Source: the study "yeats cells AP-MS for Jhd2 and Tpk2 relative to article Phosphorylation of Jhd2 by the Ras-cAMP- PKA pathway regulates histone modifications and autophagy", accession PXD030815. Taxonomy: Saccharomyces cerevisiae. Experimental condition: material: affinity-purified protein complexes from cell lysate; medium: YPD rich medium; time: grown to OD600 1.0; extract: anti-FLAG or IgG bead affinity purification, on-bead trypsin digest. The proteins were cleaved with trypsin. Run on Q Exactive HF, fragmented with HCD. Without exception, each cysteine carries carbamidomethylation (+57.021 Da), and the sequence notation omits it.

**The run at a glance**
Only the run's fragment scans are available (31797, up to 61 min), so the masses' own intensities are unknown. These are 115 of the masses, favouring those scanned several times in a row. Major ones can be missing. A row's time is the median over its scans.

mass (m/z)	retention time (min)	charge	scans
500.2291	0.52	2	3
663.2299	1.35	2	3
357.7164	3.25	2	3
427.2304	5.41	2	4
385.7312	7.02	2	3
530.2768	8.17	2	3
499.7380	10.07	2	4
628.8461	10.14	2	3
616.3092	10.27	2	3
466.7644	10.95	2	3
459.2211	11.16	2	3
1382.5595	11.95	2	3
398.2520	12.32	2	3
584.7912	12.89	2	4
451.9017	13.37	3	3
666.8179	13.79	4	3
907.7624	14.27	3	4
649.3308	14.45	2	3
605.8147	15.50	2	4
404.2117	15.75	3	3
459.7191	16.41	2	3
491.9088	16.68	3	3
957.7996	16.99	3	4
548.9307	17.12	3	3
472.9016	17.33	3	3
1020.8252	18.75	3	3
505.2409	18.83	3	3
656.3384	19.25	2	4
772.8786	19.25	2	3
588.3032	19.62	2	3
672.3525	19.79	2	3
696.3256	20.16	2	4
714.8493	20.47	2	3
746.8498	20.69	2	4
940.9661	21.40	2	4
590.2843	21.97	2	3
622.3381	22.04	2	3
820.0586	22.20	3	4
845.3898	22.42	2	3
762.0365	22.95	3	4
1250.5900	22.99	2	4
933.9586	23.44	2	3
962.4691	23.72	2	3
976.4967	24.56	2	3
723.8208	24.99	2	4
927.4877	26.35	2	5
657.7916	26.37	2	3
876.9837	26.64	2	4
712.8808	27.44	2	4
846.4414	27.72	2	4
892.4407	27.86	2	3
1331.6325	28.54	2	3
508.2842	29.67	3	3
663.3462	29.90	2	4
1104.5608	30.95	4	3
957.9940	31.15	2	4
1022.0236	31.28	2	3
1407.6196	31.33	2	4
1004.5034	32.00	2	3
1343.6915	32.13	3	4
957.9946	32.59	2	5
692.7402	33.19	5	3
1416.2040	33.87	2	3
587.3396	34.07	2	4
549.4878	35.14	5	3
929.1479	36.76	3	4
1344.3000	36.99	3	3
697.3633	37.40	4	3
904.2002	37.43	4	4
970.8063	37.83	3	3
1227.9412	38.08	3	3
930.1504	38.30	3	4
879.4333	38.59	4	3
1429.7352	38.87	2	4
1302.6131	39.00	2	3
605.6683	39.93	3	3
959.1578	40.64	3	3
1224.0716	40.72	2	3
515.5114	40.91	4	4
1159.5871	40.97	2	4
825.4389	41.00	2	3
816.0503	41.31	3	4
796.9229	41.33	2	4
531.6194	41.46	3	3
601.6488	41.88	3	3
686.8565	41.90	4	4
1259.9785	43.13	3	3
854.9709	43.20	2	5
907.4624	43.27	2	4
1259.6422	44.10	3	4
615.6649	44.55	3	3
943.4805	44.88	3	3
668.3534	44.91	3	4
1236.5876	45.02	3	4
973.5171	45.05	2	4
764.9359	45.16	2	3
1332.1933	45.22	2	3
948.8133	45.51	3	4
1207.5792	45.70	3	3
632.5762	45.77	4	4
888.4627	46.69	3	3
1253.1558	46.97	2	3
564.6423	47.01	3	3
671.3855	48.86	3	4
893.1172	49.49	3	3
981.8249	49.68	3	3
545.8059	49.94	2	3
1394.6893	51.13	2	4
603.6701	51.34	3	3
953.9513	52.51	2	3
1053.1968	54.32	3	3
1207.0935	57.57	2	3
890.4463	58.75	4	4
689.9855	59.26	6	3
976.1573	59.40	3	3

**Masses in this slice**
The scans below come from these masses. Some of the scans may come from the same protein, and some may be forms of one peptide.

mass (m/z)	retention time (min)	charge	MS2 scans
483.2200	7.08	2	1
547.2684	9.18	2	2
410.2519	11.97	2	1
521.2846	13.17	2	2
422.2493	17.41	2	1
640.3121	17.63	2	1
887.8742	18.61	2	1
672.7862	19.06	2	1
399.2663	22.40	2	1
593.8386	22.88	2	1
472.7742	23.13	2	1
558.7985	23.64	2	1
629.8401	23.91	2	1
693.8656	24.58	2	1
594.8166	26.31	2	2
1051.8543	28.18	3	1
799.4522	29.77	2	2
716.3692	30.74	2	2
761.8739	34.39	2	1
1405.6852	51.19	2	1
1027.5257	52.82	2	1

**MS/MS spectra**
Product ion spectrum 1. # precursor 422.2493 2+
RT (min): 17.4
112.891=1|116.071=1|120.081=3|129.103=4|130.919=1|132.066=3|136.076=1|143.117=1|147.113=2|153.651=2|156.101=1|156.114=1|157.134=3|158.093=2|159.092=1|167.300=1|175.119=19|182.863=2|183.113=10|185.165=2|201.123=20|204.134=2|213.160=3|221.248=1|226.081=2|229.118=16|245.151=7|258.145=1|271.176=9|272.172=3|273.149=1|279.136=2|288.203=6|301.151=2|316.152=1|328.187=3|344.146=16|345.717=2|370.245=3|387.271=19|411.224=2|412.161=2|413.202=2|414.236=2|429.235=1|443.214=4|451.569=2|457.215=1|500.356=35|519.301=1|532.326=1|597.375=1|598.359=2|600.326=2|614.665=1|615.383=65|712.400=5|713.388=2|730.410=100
Putative IDs: {"IDDIVLR": 0.99}
Source protein: Multifunctional protein URA2 (URA2, P07259)
Peaks accounted for: 158.093 y1-17, 175.119 y1, 185.165 int IV-28, 201.123 a2, 213.160 int IV, 229.118 b2, 271.176 y2-17, 288.203 y2, 316.152 a3, 328.187 int DIV, 344.146 b3, 370.245 y3-17, 387.271 y3, 443.214 int DDIV, 500.356 y4, 597.375 y5-18, 598.359 y5-17, 615.383 y5, 712.400 y6-18, 713.388 y6-17, 730.410 y6

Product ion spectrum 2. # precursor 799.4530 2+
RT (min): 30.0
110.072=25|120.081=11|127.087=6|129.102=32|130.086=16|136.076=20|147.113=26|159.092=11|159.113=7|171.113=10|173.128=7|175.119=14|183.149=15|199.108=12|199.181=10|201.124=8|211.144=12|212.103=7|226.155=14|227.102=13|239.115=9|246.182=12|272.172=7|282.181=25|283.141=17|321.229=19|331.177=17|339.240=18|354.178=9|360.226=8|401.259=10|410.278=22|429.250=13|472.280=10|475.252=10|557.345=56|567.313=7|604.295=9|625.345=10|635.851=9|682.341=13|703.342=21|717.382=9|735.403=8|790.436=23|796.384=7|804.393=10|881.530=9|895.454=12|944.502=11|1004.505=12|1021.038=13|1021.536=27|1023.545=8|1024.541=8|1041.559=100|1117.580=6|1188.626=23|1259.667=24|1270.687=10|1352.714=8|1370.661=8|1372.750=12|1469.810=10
Putative IDs: {"KPIAFPGGLLEDNVK": 0.99}
Source protein: Multifunctional protein URA2 (URA2, P07259)
Peaks accounted for: 120.081 Imm-F, 129.102 y1-18, 130.086 y1-17, 147.113 y1, 171.113 int GL, 183.149 int PI-28, 211.144 int PI, 212.103 int PGG, 226.155 b2, 246.182 y2, 282.181 int PIA, 321.229 b3-18, 339.240 b3, 360.226 y3, 410.278 b4, 429.250 int PIAF, 475.252 y4, 557.345 b5, 567.313 int PGGLLE, 604.295 y5, 717.382 y6, 735.403 y14(2+), 881.530 b9, 944.502 y9, 1023.545 y10-18, 1024.541 y10-17, 1041.559 y10, 1188.626 y11, 1259.667 y12, 1352.714 b13, 1372.750 y13, 1469.810 y14

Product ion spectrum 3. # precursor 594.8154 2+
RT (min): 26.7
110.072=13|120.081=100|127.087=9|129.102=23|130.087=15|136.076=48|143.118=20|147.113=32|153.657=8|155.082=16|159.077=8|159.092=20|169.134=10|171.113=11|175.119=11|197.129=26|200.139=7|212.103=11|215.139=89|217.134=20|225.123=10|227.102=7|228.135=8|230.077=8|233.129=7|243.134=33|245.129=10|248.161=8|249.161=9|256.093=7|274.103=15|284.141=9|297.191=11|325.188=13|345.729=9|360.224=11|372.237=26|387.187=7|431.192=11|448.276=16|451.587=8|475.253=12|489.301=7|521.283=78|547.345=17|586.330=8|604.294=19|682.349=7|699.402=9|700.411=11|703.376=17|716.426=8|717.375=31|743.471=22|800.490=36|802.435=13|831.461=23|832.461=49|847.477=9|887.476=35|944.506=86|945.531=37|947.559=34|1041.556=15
Against scan 2, the neutral mass is about 409.28 Da lighter. Shared peaks include scan 2's y1, y3, y4, y5, y6, y9 and y10.
Putative IDs: {"FPGGLLEDNVK": 0.99}
Source protein: Multifunctional protein URA2 (URA2, P07259)
Peaks accounted for: 120.081 Imm-F, 129.102 y1-18, 130.087 y1-17, 147.113 y1, 212.103 int PGG, 217.134 a2, 228.135 int GGL, 245.129 b2, 284.141 b3-18, 325.188 int PGGL, 360.224 y3, 475.253 y4, 521.283 y10(2+), 604.294 y5, 717.375 y6, 887.476 y8, 944.506 y9, 1041.556 y10

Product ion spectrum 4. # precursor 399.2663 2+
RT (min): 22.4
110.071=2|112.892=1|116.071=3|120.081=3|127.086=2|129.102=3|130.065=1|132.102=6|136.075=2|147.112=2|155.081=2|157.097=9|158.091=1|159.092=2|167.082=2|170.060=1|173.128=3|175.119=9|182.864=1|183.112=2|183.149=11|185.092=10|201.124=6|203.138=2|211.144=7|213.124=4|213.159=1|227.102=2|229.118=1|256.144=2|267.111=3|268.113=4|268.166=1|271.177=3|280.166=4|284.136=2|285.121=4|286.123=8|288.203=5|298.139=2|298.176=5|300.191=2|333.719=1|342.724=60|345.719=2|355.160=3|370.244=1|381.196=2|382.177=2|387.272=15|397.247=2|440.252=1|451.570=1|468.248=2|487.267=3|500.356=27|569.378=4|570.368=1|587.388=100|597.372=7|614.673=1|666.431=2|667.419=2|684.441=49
Putative IDs: {"LPSLVLR": 0.99}
Source protein: Multifunctional protein URA2 (URA2, P07259)
Peaks accounted for: 157.097 int PS-28, 158.091 y1-17, 167.082 int PS-18, 173.128 int SL-28, 175.119 y1, 183.112 int SL-18, 183.149 a2, 185.092 int PS, 201.124 int SL, 211.144 b2, 213.159 int LV, 271.177 y2-17, 280.166 b3-18, 288.203 y2, 298.176 b3, 300.191 int SLV, 333.719 y6-18(2+), 342.724 y6(2+), 370.244 y3-17, 387.272 y3, 397.247 int PSLV, 500.356 y4, 569.378 y5-18, 587.388 y5, 666.431 y6-18, 667.419 y6-17, 684.441 y6

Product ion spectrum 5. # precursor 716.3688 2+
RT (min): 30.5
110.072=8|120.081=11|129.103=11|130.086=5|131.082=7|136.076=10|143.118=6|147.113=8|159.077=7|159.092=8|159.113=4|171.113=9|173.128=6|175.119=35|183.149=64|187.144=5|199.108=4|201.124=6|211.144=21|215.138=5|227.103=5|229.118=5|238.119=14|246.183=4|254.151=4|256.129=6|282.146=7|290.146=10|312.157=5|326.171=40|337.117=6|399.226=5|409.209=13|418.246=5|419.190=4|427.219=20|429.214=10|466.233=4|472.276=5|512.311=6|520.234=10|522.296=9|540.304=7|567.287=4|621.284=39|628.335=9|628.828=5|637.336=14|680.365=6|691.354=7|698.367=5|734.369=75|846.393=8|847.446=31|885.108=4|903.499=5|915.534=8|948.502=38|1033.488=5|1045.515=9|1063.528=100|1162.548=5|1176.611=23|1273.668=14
Putative IDs: {"GTPIDTIITTEDR": 0.99}
Source protein: Multifunctional protein URA2 (URA2, P07259)
Peaks accounted for: 131.082 a2, 159.077 b2, 171.113 int TP-28, 175.119 y1, 183.149 int PI-28, 187.144 int TI-28, 199.108 int TP, 201.124 int ID-28, 211.144 int PI, 215.138 int TI, 229.118 int ID, 238.119 b3-18, 256.129 b3, 290.146 y2, 326.171 int PID, 419.190 y3, 427.219 int TPID, 466.233 b5-18, 520.234 y4, 540.304 int PIDTI, 621.284 y5, 628.335 y11-18(2+), 628.828 y11-17(2+), 637.336 y11(2+), 680.365 b7-18, 698.367 b7, 734.369 y6, 847.446 y7, 948.502 y8, 1045.515 y9-18, 1063.528 y9, 1176.611 y10, 1273.668 y11

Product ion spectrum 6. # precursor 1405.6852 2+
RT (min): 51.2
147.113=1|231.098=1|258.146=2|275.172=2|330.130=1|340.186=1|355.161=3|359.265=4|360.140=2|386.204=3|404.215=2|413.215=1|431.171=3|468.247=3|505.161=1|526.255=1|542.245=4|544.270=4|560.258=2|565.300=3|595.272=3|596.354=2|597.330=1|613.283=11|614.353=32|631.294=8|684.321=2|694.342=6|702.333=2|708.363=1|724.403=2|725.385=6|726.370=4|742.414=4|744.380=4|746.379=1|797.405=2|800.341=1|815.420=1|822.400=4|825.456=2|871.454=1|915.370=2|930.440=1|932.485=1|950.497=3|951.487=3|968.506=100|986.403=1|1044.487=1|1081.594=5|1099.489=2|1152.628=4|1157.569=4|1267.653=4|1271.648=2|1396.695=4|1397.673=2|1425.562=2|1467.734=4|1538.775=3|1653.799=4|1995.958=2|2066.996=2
Putative IDs: {"SITEEAIADNLDAAEDAIPEQPLEQK": 0.99}
Source protein: Multifunctional protein URA2 (URA2, P07259)
Peaks accounted for: 147.113 y1, 231.098 int TE, 258.146 y2-17, 275.172 y2, 330.130 int EEA, 340.186 int IPE, 355.161 int PEQ, 360.140 int TEE, 386.204 y3-18, 404.215 y3, 468.247 int IPEQ, 542.245 b5-18, 560.258 b5, 565.300 int PEQPL, 597.330 y5-17, 613.283 b6-18, 614.353 y5, 631.294 b6, 694.342 int PEQPLE, 724.403 y6-18, 725.385 y6-17, 726.370 b7-18, 742.414 y6, 744.380 b7, 797.405 b8-18, 815.420 b8, 871.454 y7, 930.440 b9, 950.497 y8-18, 951.487 y8-17, 968.506 y8, 1044.487 b10, 1081.594 y9, 1152.628 y10, 1157.569 b11, 1267.653 y11, 1396.695 y12, 1467.734 y13, 1538.775 y14, 1653.799 y15, 1995.958 y18, 2066.996 y19

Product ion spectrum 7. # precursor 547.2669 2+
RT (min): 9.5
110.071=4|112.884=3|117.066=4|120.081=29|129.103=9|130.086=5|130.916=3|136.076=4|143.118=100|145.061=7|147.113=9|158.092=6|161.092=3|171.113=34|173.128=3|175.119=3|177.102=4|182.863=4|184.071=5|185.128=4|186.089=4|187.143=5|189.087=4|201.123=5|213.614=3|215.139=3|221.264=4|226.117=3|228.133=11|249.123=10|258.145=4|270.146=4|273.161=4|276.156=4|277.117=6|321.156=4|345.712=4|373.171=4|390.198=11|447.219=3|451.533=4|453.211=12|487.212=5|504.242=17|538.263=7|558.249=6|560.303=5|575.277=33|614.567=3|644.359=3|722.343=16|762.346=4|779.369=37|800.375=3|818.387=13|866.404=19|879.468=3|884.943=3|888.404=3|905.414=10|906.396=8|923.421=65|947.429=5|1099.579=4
Putative IDs: {"GLGSGFANNEK": 0.99}
Source protein: Multifunctional protein URA2 (URA2, P07259)
Peaks accounted for: 117.066 int GS-28, 120.081 Imm-F, 129.103 y1-18, 130.086 y1-17, 143.118 a2, 145.061 int GS, 147.113 y1, 158.092 int AN-28, 171.113 b2, 186.089 int AN, 228.133 b3, 258.145 y2-18, 276.156 y2, 373.171 y3-17, 390.198 y3, 453.211 y9-18(2+), 487.212 y4-17, 504.242 y4, 538.263 prec-18(2+), 558.249 y5-17, 575.277 y5, 722.343 y6, 762.346 y7-17, 779.369 y7, 800.375 b9-18, 818.387 b9, 866.404 y8, 905.414 y9-18, 906.396 y9-17, 923.421 y9, 947.429 b10

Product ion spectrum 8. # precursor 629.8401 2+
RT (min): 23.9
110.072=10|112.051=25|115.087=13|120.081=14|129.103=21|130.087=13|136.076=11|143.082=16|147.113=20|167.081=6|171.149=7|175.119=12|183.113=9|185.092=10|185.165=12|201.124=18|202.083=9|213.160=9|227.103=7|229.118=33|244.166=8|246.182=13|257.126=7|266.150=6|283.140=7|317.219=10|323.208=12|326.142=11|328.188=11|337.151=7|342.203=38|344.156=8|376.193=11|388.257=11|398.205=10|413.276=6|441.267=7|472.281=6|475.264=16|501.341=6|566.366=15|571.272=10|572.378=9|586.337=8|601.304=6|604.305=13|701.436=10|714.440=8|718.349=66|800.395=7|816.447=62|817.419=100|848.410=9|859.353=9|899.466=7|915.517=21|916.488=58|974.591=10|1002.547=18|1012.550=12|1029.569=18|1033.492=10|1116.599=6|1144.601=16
Putative IDs: {"AANSVDEALAAVK": 0.90}
Source protein: Multifunctional protein URA2 (URA2, P07259)
Peaks accounted for: 115.087 a2, 129.103 y1-18, 130.087 y1-17, 143.082 b2, 147.113 y1, 246.182 y2, 257.126 b3, 317.219 y3, 344.156 b4, 388.257 y4, 501.341 y5, 572.378 y6, 816.447 y8, 915.517 y9, 1002.547 y10, 1116.599 y11

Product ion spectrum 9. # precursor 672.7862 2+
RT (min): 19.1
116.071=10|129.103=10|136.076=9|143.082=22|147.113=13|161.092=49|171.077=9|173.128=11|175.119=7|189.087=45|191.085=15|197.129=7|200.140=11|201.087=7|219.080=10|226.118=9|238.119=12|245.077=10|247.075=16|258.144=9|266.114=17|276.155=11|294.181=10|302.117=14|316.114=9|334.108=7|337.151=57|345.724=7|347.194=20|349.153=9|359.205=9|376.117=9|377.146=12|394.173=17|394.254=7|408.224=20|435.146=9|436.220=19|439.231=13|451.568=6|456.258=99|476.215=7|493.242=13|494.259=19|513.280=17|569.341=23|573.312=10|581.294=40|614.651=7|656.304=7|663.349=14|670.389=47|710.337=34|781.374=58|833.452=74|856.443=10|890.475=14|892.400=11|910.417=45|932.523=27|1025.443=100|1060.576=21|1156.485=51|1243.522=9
Putative IDs: {"TSMDEAESFAEK": 0.99}
Source protein: Multifunctional protein URA2 (URA2, P07259)
Peaks accounted for: 129.103 y1-18, 147.113 y1, 161.092 a2, 171.077 b2-18, 189.087 b2, 191.085 int SM-28, 201.087 int EA, 219.080 int SM, 245.077 int DE, 247.075 int MD, 258.144 y2-18, 276.155 y2, 302.117 b3-18, 316.114 int DEA, 334.108 int SMD, 347.194 y3, 376.117 int MDE, 494.259 y4, 581.294 y5, 710.337 y6, 781.374 y7, 892.400 y8-18, 910.417 y8, 1025.443 y9, 1156.485 y10, 1243.522 y11

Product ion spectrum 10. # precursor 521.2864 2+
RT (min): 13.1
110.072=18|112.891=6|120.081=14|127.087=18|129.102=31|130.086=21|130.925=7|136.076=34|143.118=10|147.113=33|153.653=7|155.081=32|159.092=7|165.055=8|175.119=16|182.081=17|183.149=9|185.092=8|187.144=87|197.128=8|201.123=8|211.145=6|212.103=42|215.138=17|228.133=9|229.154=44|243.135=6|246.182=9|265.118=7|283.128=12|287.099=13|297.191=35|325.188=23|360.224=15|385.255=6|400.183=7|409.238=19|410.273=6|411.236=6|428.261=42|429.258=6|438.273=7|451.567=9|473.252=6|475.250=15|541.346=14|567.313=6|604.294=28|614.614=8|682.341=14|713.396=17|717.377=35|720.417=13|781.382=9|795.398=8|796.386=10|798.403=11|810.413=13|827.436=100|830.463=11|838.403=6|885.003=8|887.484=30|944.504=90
Compared with scan 3, this peptide measures about 147.06 Da lighter. Shared peaks include scan 3's y1, y3, y4, y5, y6, y8 and y9.
Putative IDs: {"PGGLLEDNVK": 0.90}
Source protein: Multifunctional protein URA2 (URA2, P07259)
Peaks accounted for: 127.087 a2, 129.102 y1-18, 130.086 y1-17, 147.113 y1, 155.081 b2, 212.103 b3, 215.138 int LE-28, 228.133 int GGL, 229.154 y2-17, 243.135 int LE, 246.182 y2, 297.191 a4, 325.188 b4, 360.224 y3, 410.273 a5, 438.273 b5, 475.250 y4, 567.313 b6, 604.294 y5, 682.341 b7, 717.377 y6, 796.386 b8, 830.463 y7, 887.484 y8, 944.504 y9

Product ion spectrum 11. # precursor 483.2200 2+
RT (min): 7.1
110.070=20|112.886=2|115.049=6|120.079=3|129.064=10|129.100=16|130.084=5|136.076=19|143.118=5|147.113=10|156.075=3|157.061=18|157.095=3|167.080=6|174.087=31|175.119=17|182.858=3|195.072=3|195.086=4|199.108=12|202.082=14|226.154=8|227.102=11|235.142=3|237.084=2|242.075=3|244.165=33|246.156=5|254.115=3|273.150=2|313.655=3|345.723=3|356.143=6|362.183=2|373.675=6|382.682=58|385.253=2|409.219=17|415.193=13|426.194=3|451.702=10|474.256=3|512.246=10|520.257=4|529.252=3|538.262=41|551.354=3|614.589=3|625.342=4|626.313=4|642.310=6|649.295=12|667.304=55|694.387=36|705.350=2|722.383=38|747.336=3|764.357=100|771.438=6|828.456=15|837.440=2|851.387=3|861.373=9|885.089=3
Putative IDs: {"NSPEEYAR": 0.99}
Source protein: Multifunctional protein URA2 (URA2, P07259)
Peaks accounted for: 136.076 Imm-Y, 174.087 a2, 175.119 y1, 199.108 int PE-28, 202.082 b2, 227.102 int PE, 246.156 y2, 356.143 int PEE, 373.675 y6-18(2+), 382.682 y6(2+), 409.219 y3, 426.194 y7(2+), 538.262 y4, 649.295 y5-18, 667.304 y5, 747.336 y6-17, 764.357 y6, 851.387 y7

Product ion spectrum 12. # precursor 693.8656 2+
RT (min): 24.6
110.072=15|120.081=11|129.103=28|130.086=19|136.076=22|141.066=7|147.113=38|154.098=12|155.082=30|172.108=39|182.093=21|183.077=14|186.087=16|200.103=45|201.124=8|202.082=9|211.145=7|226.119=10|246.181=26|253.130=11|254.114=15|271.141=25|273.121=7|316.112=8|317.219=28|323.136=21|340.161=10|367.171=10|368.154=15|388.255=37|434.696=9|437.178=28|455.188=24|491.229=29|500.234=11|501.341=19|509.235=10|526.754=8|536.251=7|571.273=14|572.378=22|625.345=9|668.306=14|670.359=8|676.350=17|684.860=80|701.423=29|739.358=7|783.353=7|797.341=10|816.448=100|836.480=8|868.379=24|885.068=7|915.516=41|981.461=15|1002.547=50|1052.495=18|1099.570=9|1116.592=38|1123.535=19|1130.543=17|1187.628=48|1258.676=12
Compared with scan 8, the neutral mass is about 128.05 Da heavier. The peaks in common include scan 8's y3, y4, y5, y6, y8, y9, y10 and y11. Shifted by that mass: scan 8's b2 to 271.141 (b3 here).
Putative IDs: {"QAANSVDEALAAVK": 0.99}
Source protein: Multifunctional protein URA2 (URA2, P07259)
Peaks accounted for: 129.103 y1-18, 130.086 y1-17, 147.113 y1, 172.108 a2, 182.093 b2-18, 183.077 b2-17, 186.087 int AN, 200.103 b2, 202.082 int NS, 246.181 y2, 253.130 b3-18, 254.114 b3-17, 271.141 b3, 273.121 int ANS, 316.112 int DEA, 317.219 y3, 367.171 b4-18, 368.154 b4-17, 388.255 y4, 455.188 b5-17, 501.341 y5, 572.378 y6, 668.306 b7-18, 684.860 prec-18(2+), 701.423 y7, 797.341 b8-18, 816.448 y8, 868.379 b9-18, 915.516 y9, 981.461 b10-18, 1002.547 y10, 1052.495 b11-18, 1099.570 y11-17, 1116.592 y11, 1123.535 b12-18, 1187.628 y12, 1258.676 y13

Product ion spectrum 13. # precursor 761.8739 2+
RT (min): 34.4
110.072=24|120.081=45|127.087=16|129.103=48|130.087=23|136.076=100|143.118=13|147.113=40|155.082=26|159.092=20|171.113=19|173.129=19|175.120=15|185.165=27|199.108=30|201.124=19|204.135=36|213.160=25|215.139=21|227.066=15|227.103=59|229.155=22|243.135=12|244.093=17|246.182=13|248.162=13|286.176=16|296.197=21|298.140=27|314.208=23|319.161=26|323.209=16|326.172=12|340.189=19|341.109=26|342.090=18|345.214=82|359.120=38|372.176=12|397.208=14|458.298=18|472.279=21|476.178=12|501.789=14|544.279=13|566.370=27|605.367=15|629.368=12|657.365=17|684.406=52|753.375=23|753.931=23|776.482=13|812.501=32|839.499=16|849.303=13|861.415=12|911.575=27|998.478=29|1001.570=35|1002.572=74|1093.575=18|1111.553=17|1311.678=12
Putative IDs: {"QDDYPEAVFLPTK": 0.99}
Source protein: Multifunctional protein URA2 (URA2, P07259)
Peaks accounted for: 120.081 Imm-F, 129.103 y1-18, 130.087 y1-17, 136.076 Imm-Y, 147.113 y1, 227.066 b2-17, 244.093 b2, 248.162 y2, 298.140 int PEA, 341.109 b3-18, 342.090 b3-17, 345.214 y3, 359.120 b3, 397.208 int PEAV, 458.298 y4, 544.279 int PEAVF, 605.367 y5, 657.365 int PEAVFL, 1001.570 y9

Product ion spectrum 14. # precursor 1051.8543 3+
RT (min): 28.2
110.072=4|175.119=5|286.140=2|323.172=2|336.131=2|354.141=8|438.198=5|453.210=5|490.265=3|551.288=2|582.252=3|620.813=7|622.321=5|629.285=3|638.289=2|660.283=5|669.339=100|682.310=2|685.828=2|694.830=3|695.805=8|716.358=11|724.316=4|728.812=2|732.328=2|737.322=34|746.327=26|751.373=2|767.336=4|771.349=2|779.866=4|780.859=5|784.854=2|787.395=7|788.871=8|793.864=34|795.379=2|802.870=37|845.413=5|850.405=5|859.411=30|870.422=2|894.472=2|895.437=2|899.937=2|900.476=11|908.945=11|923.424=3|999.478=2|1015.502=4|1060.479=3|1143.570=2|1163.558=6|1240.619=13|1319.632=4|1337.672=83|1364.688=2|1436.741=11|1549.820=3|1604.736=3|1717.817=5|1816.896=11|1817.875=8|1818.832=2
Putative IDs: {"SEHVENAGVHSGDATLIVPPQDLAPETVDR": 0.99}
Source protein: Multifunctional protein URA2 (URA2, P07259)
Peaks accounted for: 110.072 Imm-H, 175.119 y1, 323.172 int PPQ, 336.131 b3-18, 354.141 b3, 438.198 int PPQD, 453.210 b4, 490.265 y4, 582.252 b5, 620.813 y11(2+), 622.321 int PPQDLA, 660.283 b13(2+), 669.339 y12(2+), 695.805 b14(2+), 716.358 y6, 737.322 b15-18(2+), 746.327 b15(2+), 767.336 b7, 787.395 y7, 793.864 b16-18(2+), 802.870 b16(2+), 850.405 b17-18(2+), 859.411 b17(2+), 899.937 b18-18(2+), 900.476 y8, 908.945 b18(2+), 923.424 b9, 1015.502 y9, 1060.479 b10, 1143.570 y10, 1240.619 y11, 1337.672 y12, 1436.741 y13, 1549.820 y14, 1604.736 b16, 1717.817 b17, 1816.896 b18

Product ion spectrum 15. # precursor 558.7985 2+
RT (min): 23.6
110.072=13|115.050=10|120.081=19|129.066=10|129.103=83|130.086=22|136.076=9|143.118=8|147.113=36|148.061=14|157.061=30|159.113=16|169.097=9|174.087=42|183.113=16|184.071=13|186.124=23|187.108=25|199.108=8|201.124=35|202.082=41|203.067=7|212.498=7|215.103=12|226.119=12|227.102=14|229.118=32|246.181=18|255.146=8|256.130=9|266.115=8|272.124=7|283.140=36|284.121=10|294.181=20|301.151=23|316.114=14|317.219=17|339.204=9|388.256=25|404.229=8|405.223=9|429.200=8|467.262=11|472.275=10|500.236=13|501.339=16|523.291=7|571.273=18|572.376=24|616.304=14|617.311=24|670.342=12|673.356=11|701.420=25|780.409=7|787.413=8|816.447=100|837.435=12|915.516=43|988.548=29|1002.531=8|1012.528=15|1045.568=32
Against scan 8, the neutral mass is about 142.08 Da lighter. Recurring here: that scan's y1, y2, y3, y4, y5, y6, y8 and y9.
Putative IDs: {"NSVDEALAAVK": 0.99}
Source protein: Multifunctional protein URA2 (URA2, P07259)
Peaks accounted for: 129.103 y1-18, 130.086 y1-17, 147.113 y1, 159.113 int SV-28, 169.097 int SV-18, 174.087 a2, 184.071 b2-18, 187.108 int SV, 202.082 b2, 215.103 int VD, 246.181 y2, 283.140 b3-18, 301.151 b3, 316.114 int DEA, 317.219 y3, 388.256 y4, 429.200 int DEAL, 501.339 y5, 572.376 y6, 701.420 y7, 816.447 y8, 915.516 y9

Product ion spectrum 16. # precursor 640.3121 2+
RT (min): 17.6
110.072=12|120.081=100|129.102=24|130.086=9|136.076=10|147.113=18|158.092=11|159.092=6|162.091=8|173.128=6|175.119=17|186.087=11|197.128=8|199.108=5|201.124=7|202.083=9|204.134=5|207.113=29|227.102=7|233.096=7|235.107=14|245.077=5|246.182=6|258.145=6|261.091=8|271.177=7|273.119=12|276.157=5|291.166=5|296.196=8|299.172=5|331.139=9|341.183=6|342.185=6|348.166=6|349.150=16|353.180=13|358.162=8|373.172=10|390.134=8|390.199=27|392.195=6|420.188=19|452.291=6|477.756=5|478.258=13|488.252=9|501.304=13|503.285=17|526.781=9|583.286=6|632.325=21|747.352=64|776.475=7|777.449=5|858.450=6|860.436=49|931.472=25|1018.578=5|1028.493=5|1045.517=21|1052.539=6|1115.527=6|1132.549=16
Putative IDs: {"FSNAIDEINEK": 0.99}
Source protein: Multifunctional protein URA2 (URA2, P07259)
Peaks accounted for: 120.081 Imm-F, 129.102 y1-18, 130.086 y1-17, 147.113 y1, 158.092 int NA-28, 186.087 int NA, 202.083 int SN, 207.113 a2, 235.107 b2, 245.077 int DE, 258.145 y2-18, 273.119 int SNA, 276.157 y2, 299.172 int NAI, 331.139 b3-18, 349.150 b3, 358.162 int IDE, 373.172 y3-17, 390.199 y3, 392.195 a4, 420.188 b4, 503.285 y4, 632.325 y5, 747.352 y6, 860.436 y7, 931.472 y8, 1028.493 y9-17, 1045.517 y9, 1115.527 y10-17, 1132.549 y10

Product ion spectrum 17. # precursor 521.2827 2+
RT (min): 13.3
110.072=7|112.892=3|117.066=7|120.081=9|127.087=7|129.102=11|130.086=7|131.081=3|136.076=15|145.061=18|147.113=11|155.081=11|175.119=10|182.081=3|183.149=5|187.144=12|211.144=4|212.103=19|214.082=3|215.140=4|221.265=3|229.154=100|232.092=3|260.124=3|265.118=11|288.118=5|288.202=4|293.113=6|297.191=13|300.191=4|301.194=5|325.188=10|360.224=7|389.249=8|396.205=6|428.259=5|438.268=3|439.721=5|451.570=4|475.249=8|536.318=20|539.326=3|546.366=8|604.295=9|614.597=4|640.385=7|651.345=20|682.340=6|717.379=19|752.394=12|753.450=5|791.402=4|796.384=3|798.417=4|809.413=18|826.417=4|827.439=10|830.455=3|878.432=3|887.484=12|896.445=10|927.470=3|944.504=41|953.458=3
Same precursor as scan 10 and at about the same time. Shared peaks include scan 10's y1, y3, y4, y5, y6, y7, y8 and y9.
Putative IDs: {"PGGLLEDNVK": 0.99}
Source protein: Multifunctional protein URA2 (URA2, P07259)
Peaks accounted for: 127.087 a2, 129.102 y1-18, 130.086 y1-17, 147.113 y1, 155.081 b2, 212.103 b3, 229.154 y2-17, 297.191 a4, 325.188 b4, 360.224 y3, 438.268 b5, 475.249 y4, 604.295 y5, 682.340 b7, 717.379 y6, 796.384 b8, 830.455 y7, 878.432 b9-17, 887.484 y8, 927.470 y9-17, 944.504 y9

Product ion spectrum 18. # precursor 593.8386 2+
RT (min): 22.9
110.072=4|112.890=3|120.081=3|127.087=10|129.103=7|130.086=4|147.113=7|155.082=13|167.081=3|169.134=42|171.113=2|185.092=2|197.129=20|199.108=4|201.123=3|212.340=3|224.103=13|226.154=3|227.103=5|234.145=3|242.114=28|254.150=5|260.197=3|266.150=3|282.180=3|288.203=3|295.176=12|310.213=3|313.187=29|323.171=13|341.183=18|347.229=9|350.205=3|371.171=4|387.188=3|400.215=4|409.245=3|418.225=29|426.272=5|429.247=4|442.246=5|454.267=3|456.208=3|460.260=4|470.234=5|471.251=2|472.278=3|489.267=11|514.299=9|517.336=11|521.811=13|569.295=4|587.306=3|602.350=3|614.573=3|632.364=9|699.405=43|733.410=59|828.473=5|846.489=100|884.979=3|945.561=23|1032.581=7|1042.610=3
Putative IDs: {"SGPVITDVASLK": 0.99}
Source protein: Multifunctional protein URA2 (URA2, P07259)
Peaks accounted for: 127.087 int GP-28, 129.103 y1-18, 130.086 y1-17, 147.113 y1, 155.082 int GP, 169.134 int PV-28, 171.113 int VA, 197.129 int PV, 201.123 int SL, 224.103 b3-18, 242.114 b3, 254.150 int GPV, 260.197 y2, 310.213 int PVI, 313.187 a4, 323.171 b4-18, 341.183 b4, 347.229 y3, 387.188 int TDVA, 426.272 a5, 454.267 b5, 517.336 y5, 521.811 y10(2+), 632.364 y6, 733.410 y7, 846.489 y8, 945.561 y9, 1042.610 y10

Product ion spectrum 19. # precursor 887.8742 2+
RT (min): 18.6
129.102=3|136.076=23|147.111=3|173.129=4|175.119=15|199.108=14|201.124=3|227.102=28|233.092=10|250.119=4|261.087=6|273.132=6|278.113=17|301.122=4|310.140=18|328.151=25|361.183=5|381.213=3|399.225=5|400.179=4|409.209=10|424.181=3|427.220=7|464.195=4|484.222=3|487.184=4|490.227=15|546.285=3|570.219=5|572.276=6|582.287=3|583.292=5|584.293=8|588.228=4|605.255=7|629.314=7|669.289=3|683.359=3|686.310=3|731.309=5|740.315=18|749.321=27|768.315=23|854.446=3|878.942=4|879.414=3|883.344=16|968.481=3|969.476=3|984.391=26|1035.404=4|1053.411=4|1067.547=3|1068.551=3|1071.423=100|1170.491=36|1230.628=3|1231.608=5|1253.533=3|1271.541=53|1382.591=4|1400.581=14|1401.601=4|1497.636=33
Putative IDs: {"YNPETVSTDYDEADR": 0.99}
Source protein: Multifunctional protein URA2 (URA2, P07259)
Peaks accounted for: 136.076 Imm-Y, 173.129 int TV-28, 175.119 y1, 199.108 int PE-28, 201.124 int TV, 227.102 int PE, 250.119 a2, 261.087 b2-17, 278.113 b2, 310.140 int PET-18, 328.151 int PET, 361.183 y3, 427.220 int PETV, 487.184 b4-17, 490.227 y4, 588.228 b5-17, 605.255 b5, 686.310 b6-18, 740.315 y13-18(2+), 749.321 y13(2+), 768.315 y6, 883.344 y7, 984.391 y8, 1053.411 y9-18, 1071.423 y9, 1170.491 b10, 1253.533 y11-18, 1271.541 y11, 1400.581 y12, 1497.636 y13

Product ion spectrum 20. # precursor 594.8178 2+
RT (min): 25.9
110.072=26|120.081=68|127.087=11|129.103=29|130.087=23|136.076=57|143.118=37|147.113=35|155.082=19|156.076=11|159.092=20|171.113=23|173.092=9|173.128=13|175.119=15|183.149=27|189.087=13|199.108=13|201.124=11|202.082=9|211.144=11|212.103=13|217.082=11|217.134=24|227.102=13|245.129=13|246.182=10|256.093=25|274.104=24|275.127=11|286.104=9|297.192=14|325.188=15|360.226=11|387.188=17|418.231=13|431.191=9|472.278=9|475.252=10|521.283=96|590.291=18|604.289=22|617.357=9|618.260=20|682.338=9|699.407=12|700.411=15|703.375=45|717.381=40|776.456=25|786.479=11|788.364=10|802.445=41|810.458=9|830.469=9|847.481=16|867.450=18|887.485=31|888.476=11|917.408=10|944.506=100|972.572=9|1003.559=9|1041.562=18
Same precursor as scan 3. The peaks in common include scan 3's y3, y4, y5, y6, y8, y9, y10 and y10(2+).
Putative IDs: {"FPGGLLEDNVK": 0.99}
Source protein: Multifunctional protein URA2 (URA2, P07259)
Peaks accounted for: 120.081 Imm-F, 129.103 y1-18, 130.087 y1-17, 147.113 y1, 212.103 int PGG, 217.134 a2, 245.129 b2, 246.182 y2, 325.188 int PGGL, 360.226 y3, 475.252 y4, 521.283 y10(2+), 604.289 y5, 717.381 y6, 830.469 y7, 887.485 y8, 944.506 y9, 1041.562 y10

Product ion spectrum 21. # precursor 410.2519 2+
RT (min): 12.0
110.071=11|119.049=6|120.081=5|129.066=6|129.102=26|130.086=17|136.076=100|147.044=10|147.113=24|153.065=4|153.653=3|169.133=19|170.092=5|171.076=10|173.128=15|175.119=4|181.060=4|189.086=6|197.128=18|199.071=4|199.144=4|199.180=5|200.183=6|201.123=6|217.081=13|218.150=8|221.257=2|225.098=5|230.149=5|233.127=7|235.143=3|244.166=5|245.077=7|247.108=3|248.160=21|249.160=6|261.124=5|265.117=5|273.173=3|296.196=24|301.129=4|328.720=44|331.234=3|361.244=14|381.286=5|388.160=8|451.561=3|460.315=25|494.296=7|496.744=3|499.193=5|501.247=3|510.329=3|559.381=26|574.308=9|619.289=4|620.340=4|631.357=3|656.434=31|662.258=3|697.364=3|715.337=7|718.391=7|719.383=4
Putative IDs: {"YPVVITK": 0.99}
Source protein: Multifunctional protein URA2 (URA2, P07259)
Peaks accounted for: 129.102 y1-18, 130.086 y1-17, 136.076 Imm-Y, 147.113 y1, 169.133 int PV-28, 197.128 int PV, 199.144 int VV, 230.149 y2-18, 233.127 a2, 248.160 y2, 261.124 b2, 296.196 int PVV, 328.720 y6(2+), 361.244 y3, 460.315 y4, 510.329 int PVVIT, 559.381 y5, 656.434 y6

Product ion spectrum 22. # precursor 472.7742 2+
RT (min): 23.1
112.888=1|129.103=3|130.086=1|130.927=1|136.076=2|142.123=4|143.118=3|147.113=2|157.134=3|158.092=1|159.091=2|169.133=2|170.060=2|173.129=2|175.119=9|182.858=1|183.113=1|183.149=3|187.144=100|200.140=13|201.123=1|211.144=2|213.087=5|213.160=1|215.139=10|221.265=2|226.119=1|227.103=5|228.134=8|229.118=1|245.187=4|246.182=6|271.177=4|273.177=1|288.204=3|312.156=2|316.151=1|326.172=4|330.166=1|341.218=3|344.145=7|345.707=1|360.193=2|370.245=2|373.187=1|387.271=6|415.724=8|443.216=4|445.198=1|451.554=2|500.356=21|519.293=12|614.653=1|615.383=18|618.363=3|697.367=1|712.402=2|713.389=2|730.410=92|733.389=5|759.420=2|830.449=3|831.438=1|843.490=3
Against scan 1, the neutral mass is about 101.05 Da heavier. The peaks in common include that scan's y1, y2, y3, y4, y5 and y6. Moved by the same mass: scan 1's b2 to 330.166 (b3 here), b3 to 445.198 (b4 here).
Putative IDs: {"TIDDIVLR": 0.99}
Source protein: Multifunctional protein URA2 (URA2, P07259)
Peaks accounted for: 158.092 y1-17, 175.119 y1, 187.144 a2, 201.123 int ID-28, 213.160 int IV, 215.139 b2, 229.118 int ID, 271.177 y2-17, 288.204 y2, 312.156 b3-18, 330.166 b3, 344.145 int IDD, 370.245 y3-17, 387.271 y3, 443.216 int DDIV, 445.198 b4, 500.356 y4, 615.383 y5, 712.402 y6-18, 713.389 y6-17, 730.410 y6, 843.490 y7

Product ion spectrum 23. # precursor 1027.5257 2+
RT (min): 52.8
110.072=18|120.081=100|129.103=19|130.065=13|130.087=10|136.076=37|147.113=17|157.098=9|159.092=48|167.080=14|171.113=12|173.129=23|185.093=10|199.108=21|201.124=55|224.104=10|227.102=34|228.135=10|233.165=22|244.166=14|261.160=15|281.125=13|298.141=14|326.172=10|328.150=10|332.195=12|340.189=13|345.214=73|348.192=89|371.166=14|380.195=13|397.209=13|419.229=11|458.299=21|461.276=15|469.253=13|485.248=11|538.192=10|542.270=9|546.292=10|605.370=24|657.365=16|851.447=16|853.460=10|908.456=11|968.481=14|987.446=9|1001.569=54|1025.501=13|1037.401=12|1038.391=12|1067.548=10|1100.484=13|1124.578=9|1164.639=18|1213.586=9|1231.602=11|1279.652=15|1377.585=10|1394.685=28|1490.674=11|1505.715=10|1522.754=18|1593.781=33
Relative to scan 13, the neutral mass is about 531.30 Da heavier. The peaks in common include that scan's y1, y3, y4, y5 and y9.
Putative IDs: {"SLFIAQDDYPEAVFLPTK": 0.99}
Source protein: Multifunctional protein URA2 (URA2, P07259)
Peaks accounted for: 120.081 Imm-F, 129.103 y1-18, 130.087 y1-17, 136.076 Imm-Y, 147.113 y1, 171.113 int AV, 173.129 a2, 199.108 int PT, 201.124 b2, 227.102 int PE, 233.165 int LF-28, 261.160 int LF, 298.141 int PEA, 332.195 int FIA, 345.214 y3, 348.192 b3, 397.209 int PEAV, 458.299 y4, 461.276 b4, 605.370 y5, 657.365 int PEAVFL, 1001.569 y9, 1164.639 y10, 1279.652 y11, 1394.685 y12, 1505.715 y13-17, 1522.754 y13, 1593.781 y14

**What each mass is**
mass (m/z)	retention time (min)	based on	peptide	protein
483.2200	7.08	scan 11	NSPEEYAR	URA2
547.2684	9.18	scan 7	GLGSGFANNEK	URA2
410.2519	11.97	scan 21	YPVVITK	URA2
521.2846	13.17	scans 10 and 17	PGGLLEDNVK	URA2
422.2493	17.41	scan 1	IDDIVLR	URA2
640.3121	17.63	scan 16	FSNAIDEINEK	URA2
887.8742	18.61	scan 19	YNPETVSTDYDEADR	URA2
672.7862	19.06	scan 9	TSMDEAESFAEK	URA2
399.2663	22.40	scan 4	LPSLVLR	URA2
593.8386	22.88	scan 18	SGPVITDVASLK	URA2
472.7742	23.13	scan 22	TIDDIVLR	URA2
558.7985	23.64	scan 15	NSVDEALAAVK	URA2
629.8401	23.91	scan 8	AANSVDEALAAVK	URA2
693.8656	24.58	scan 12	QAANSVDEALAAVK	URA2
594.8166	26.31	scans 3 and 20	FPGGLLEDNVK	URA2
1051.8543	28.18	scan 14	SEHVENAGVHSGDATLIVPPQDLAPETVDR	URA2
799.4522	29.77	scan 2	KPIAFPGGLLEDNVK	URA2
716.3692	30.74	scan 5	GTPIDTIITTEDR	URA2
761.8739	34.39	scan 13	QDDYPEAVFLPTK	URA2
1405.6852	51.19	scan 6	SITEEAIADNLDAAEDAIPEQPLEQK	URA2
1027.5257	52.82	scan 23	SLFIAQDDYPEAVFLPTK	URA2

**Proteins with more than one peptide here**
- Scans 1, 2, 3, 4, 5, 6, 7, 8, 9, 10, 11, 12, 13, 14, 15, 16, 17, 18, 19, 20, 21, 22 and 23: 21 peptides of Multifunctional protein URA2 (URA2, P07259). These scans cover residues 417-431, 546-558, 561-571, 576-589, 605-615, 905-911, 1021-1035, 1116-1127, 1168-1174, 1199-1228, 1553-1564, 1684-1701, 1757-1764, 1857-1882 and 2141-2148 of its 2214 residues.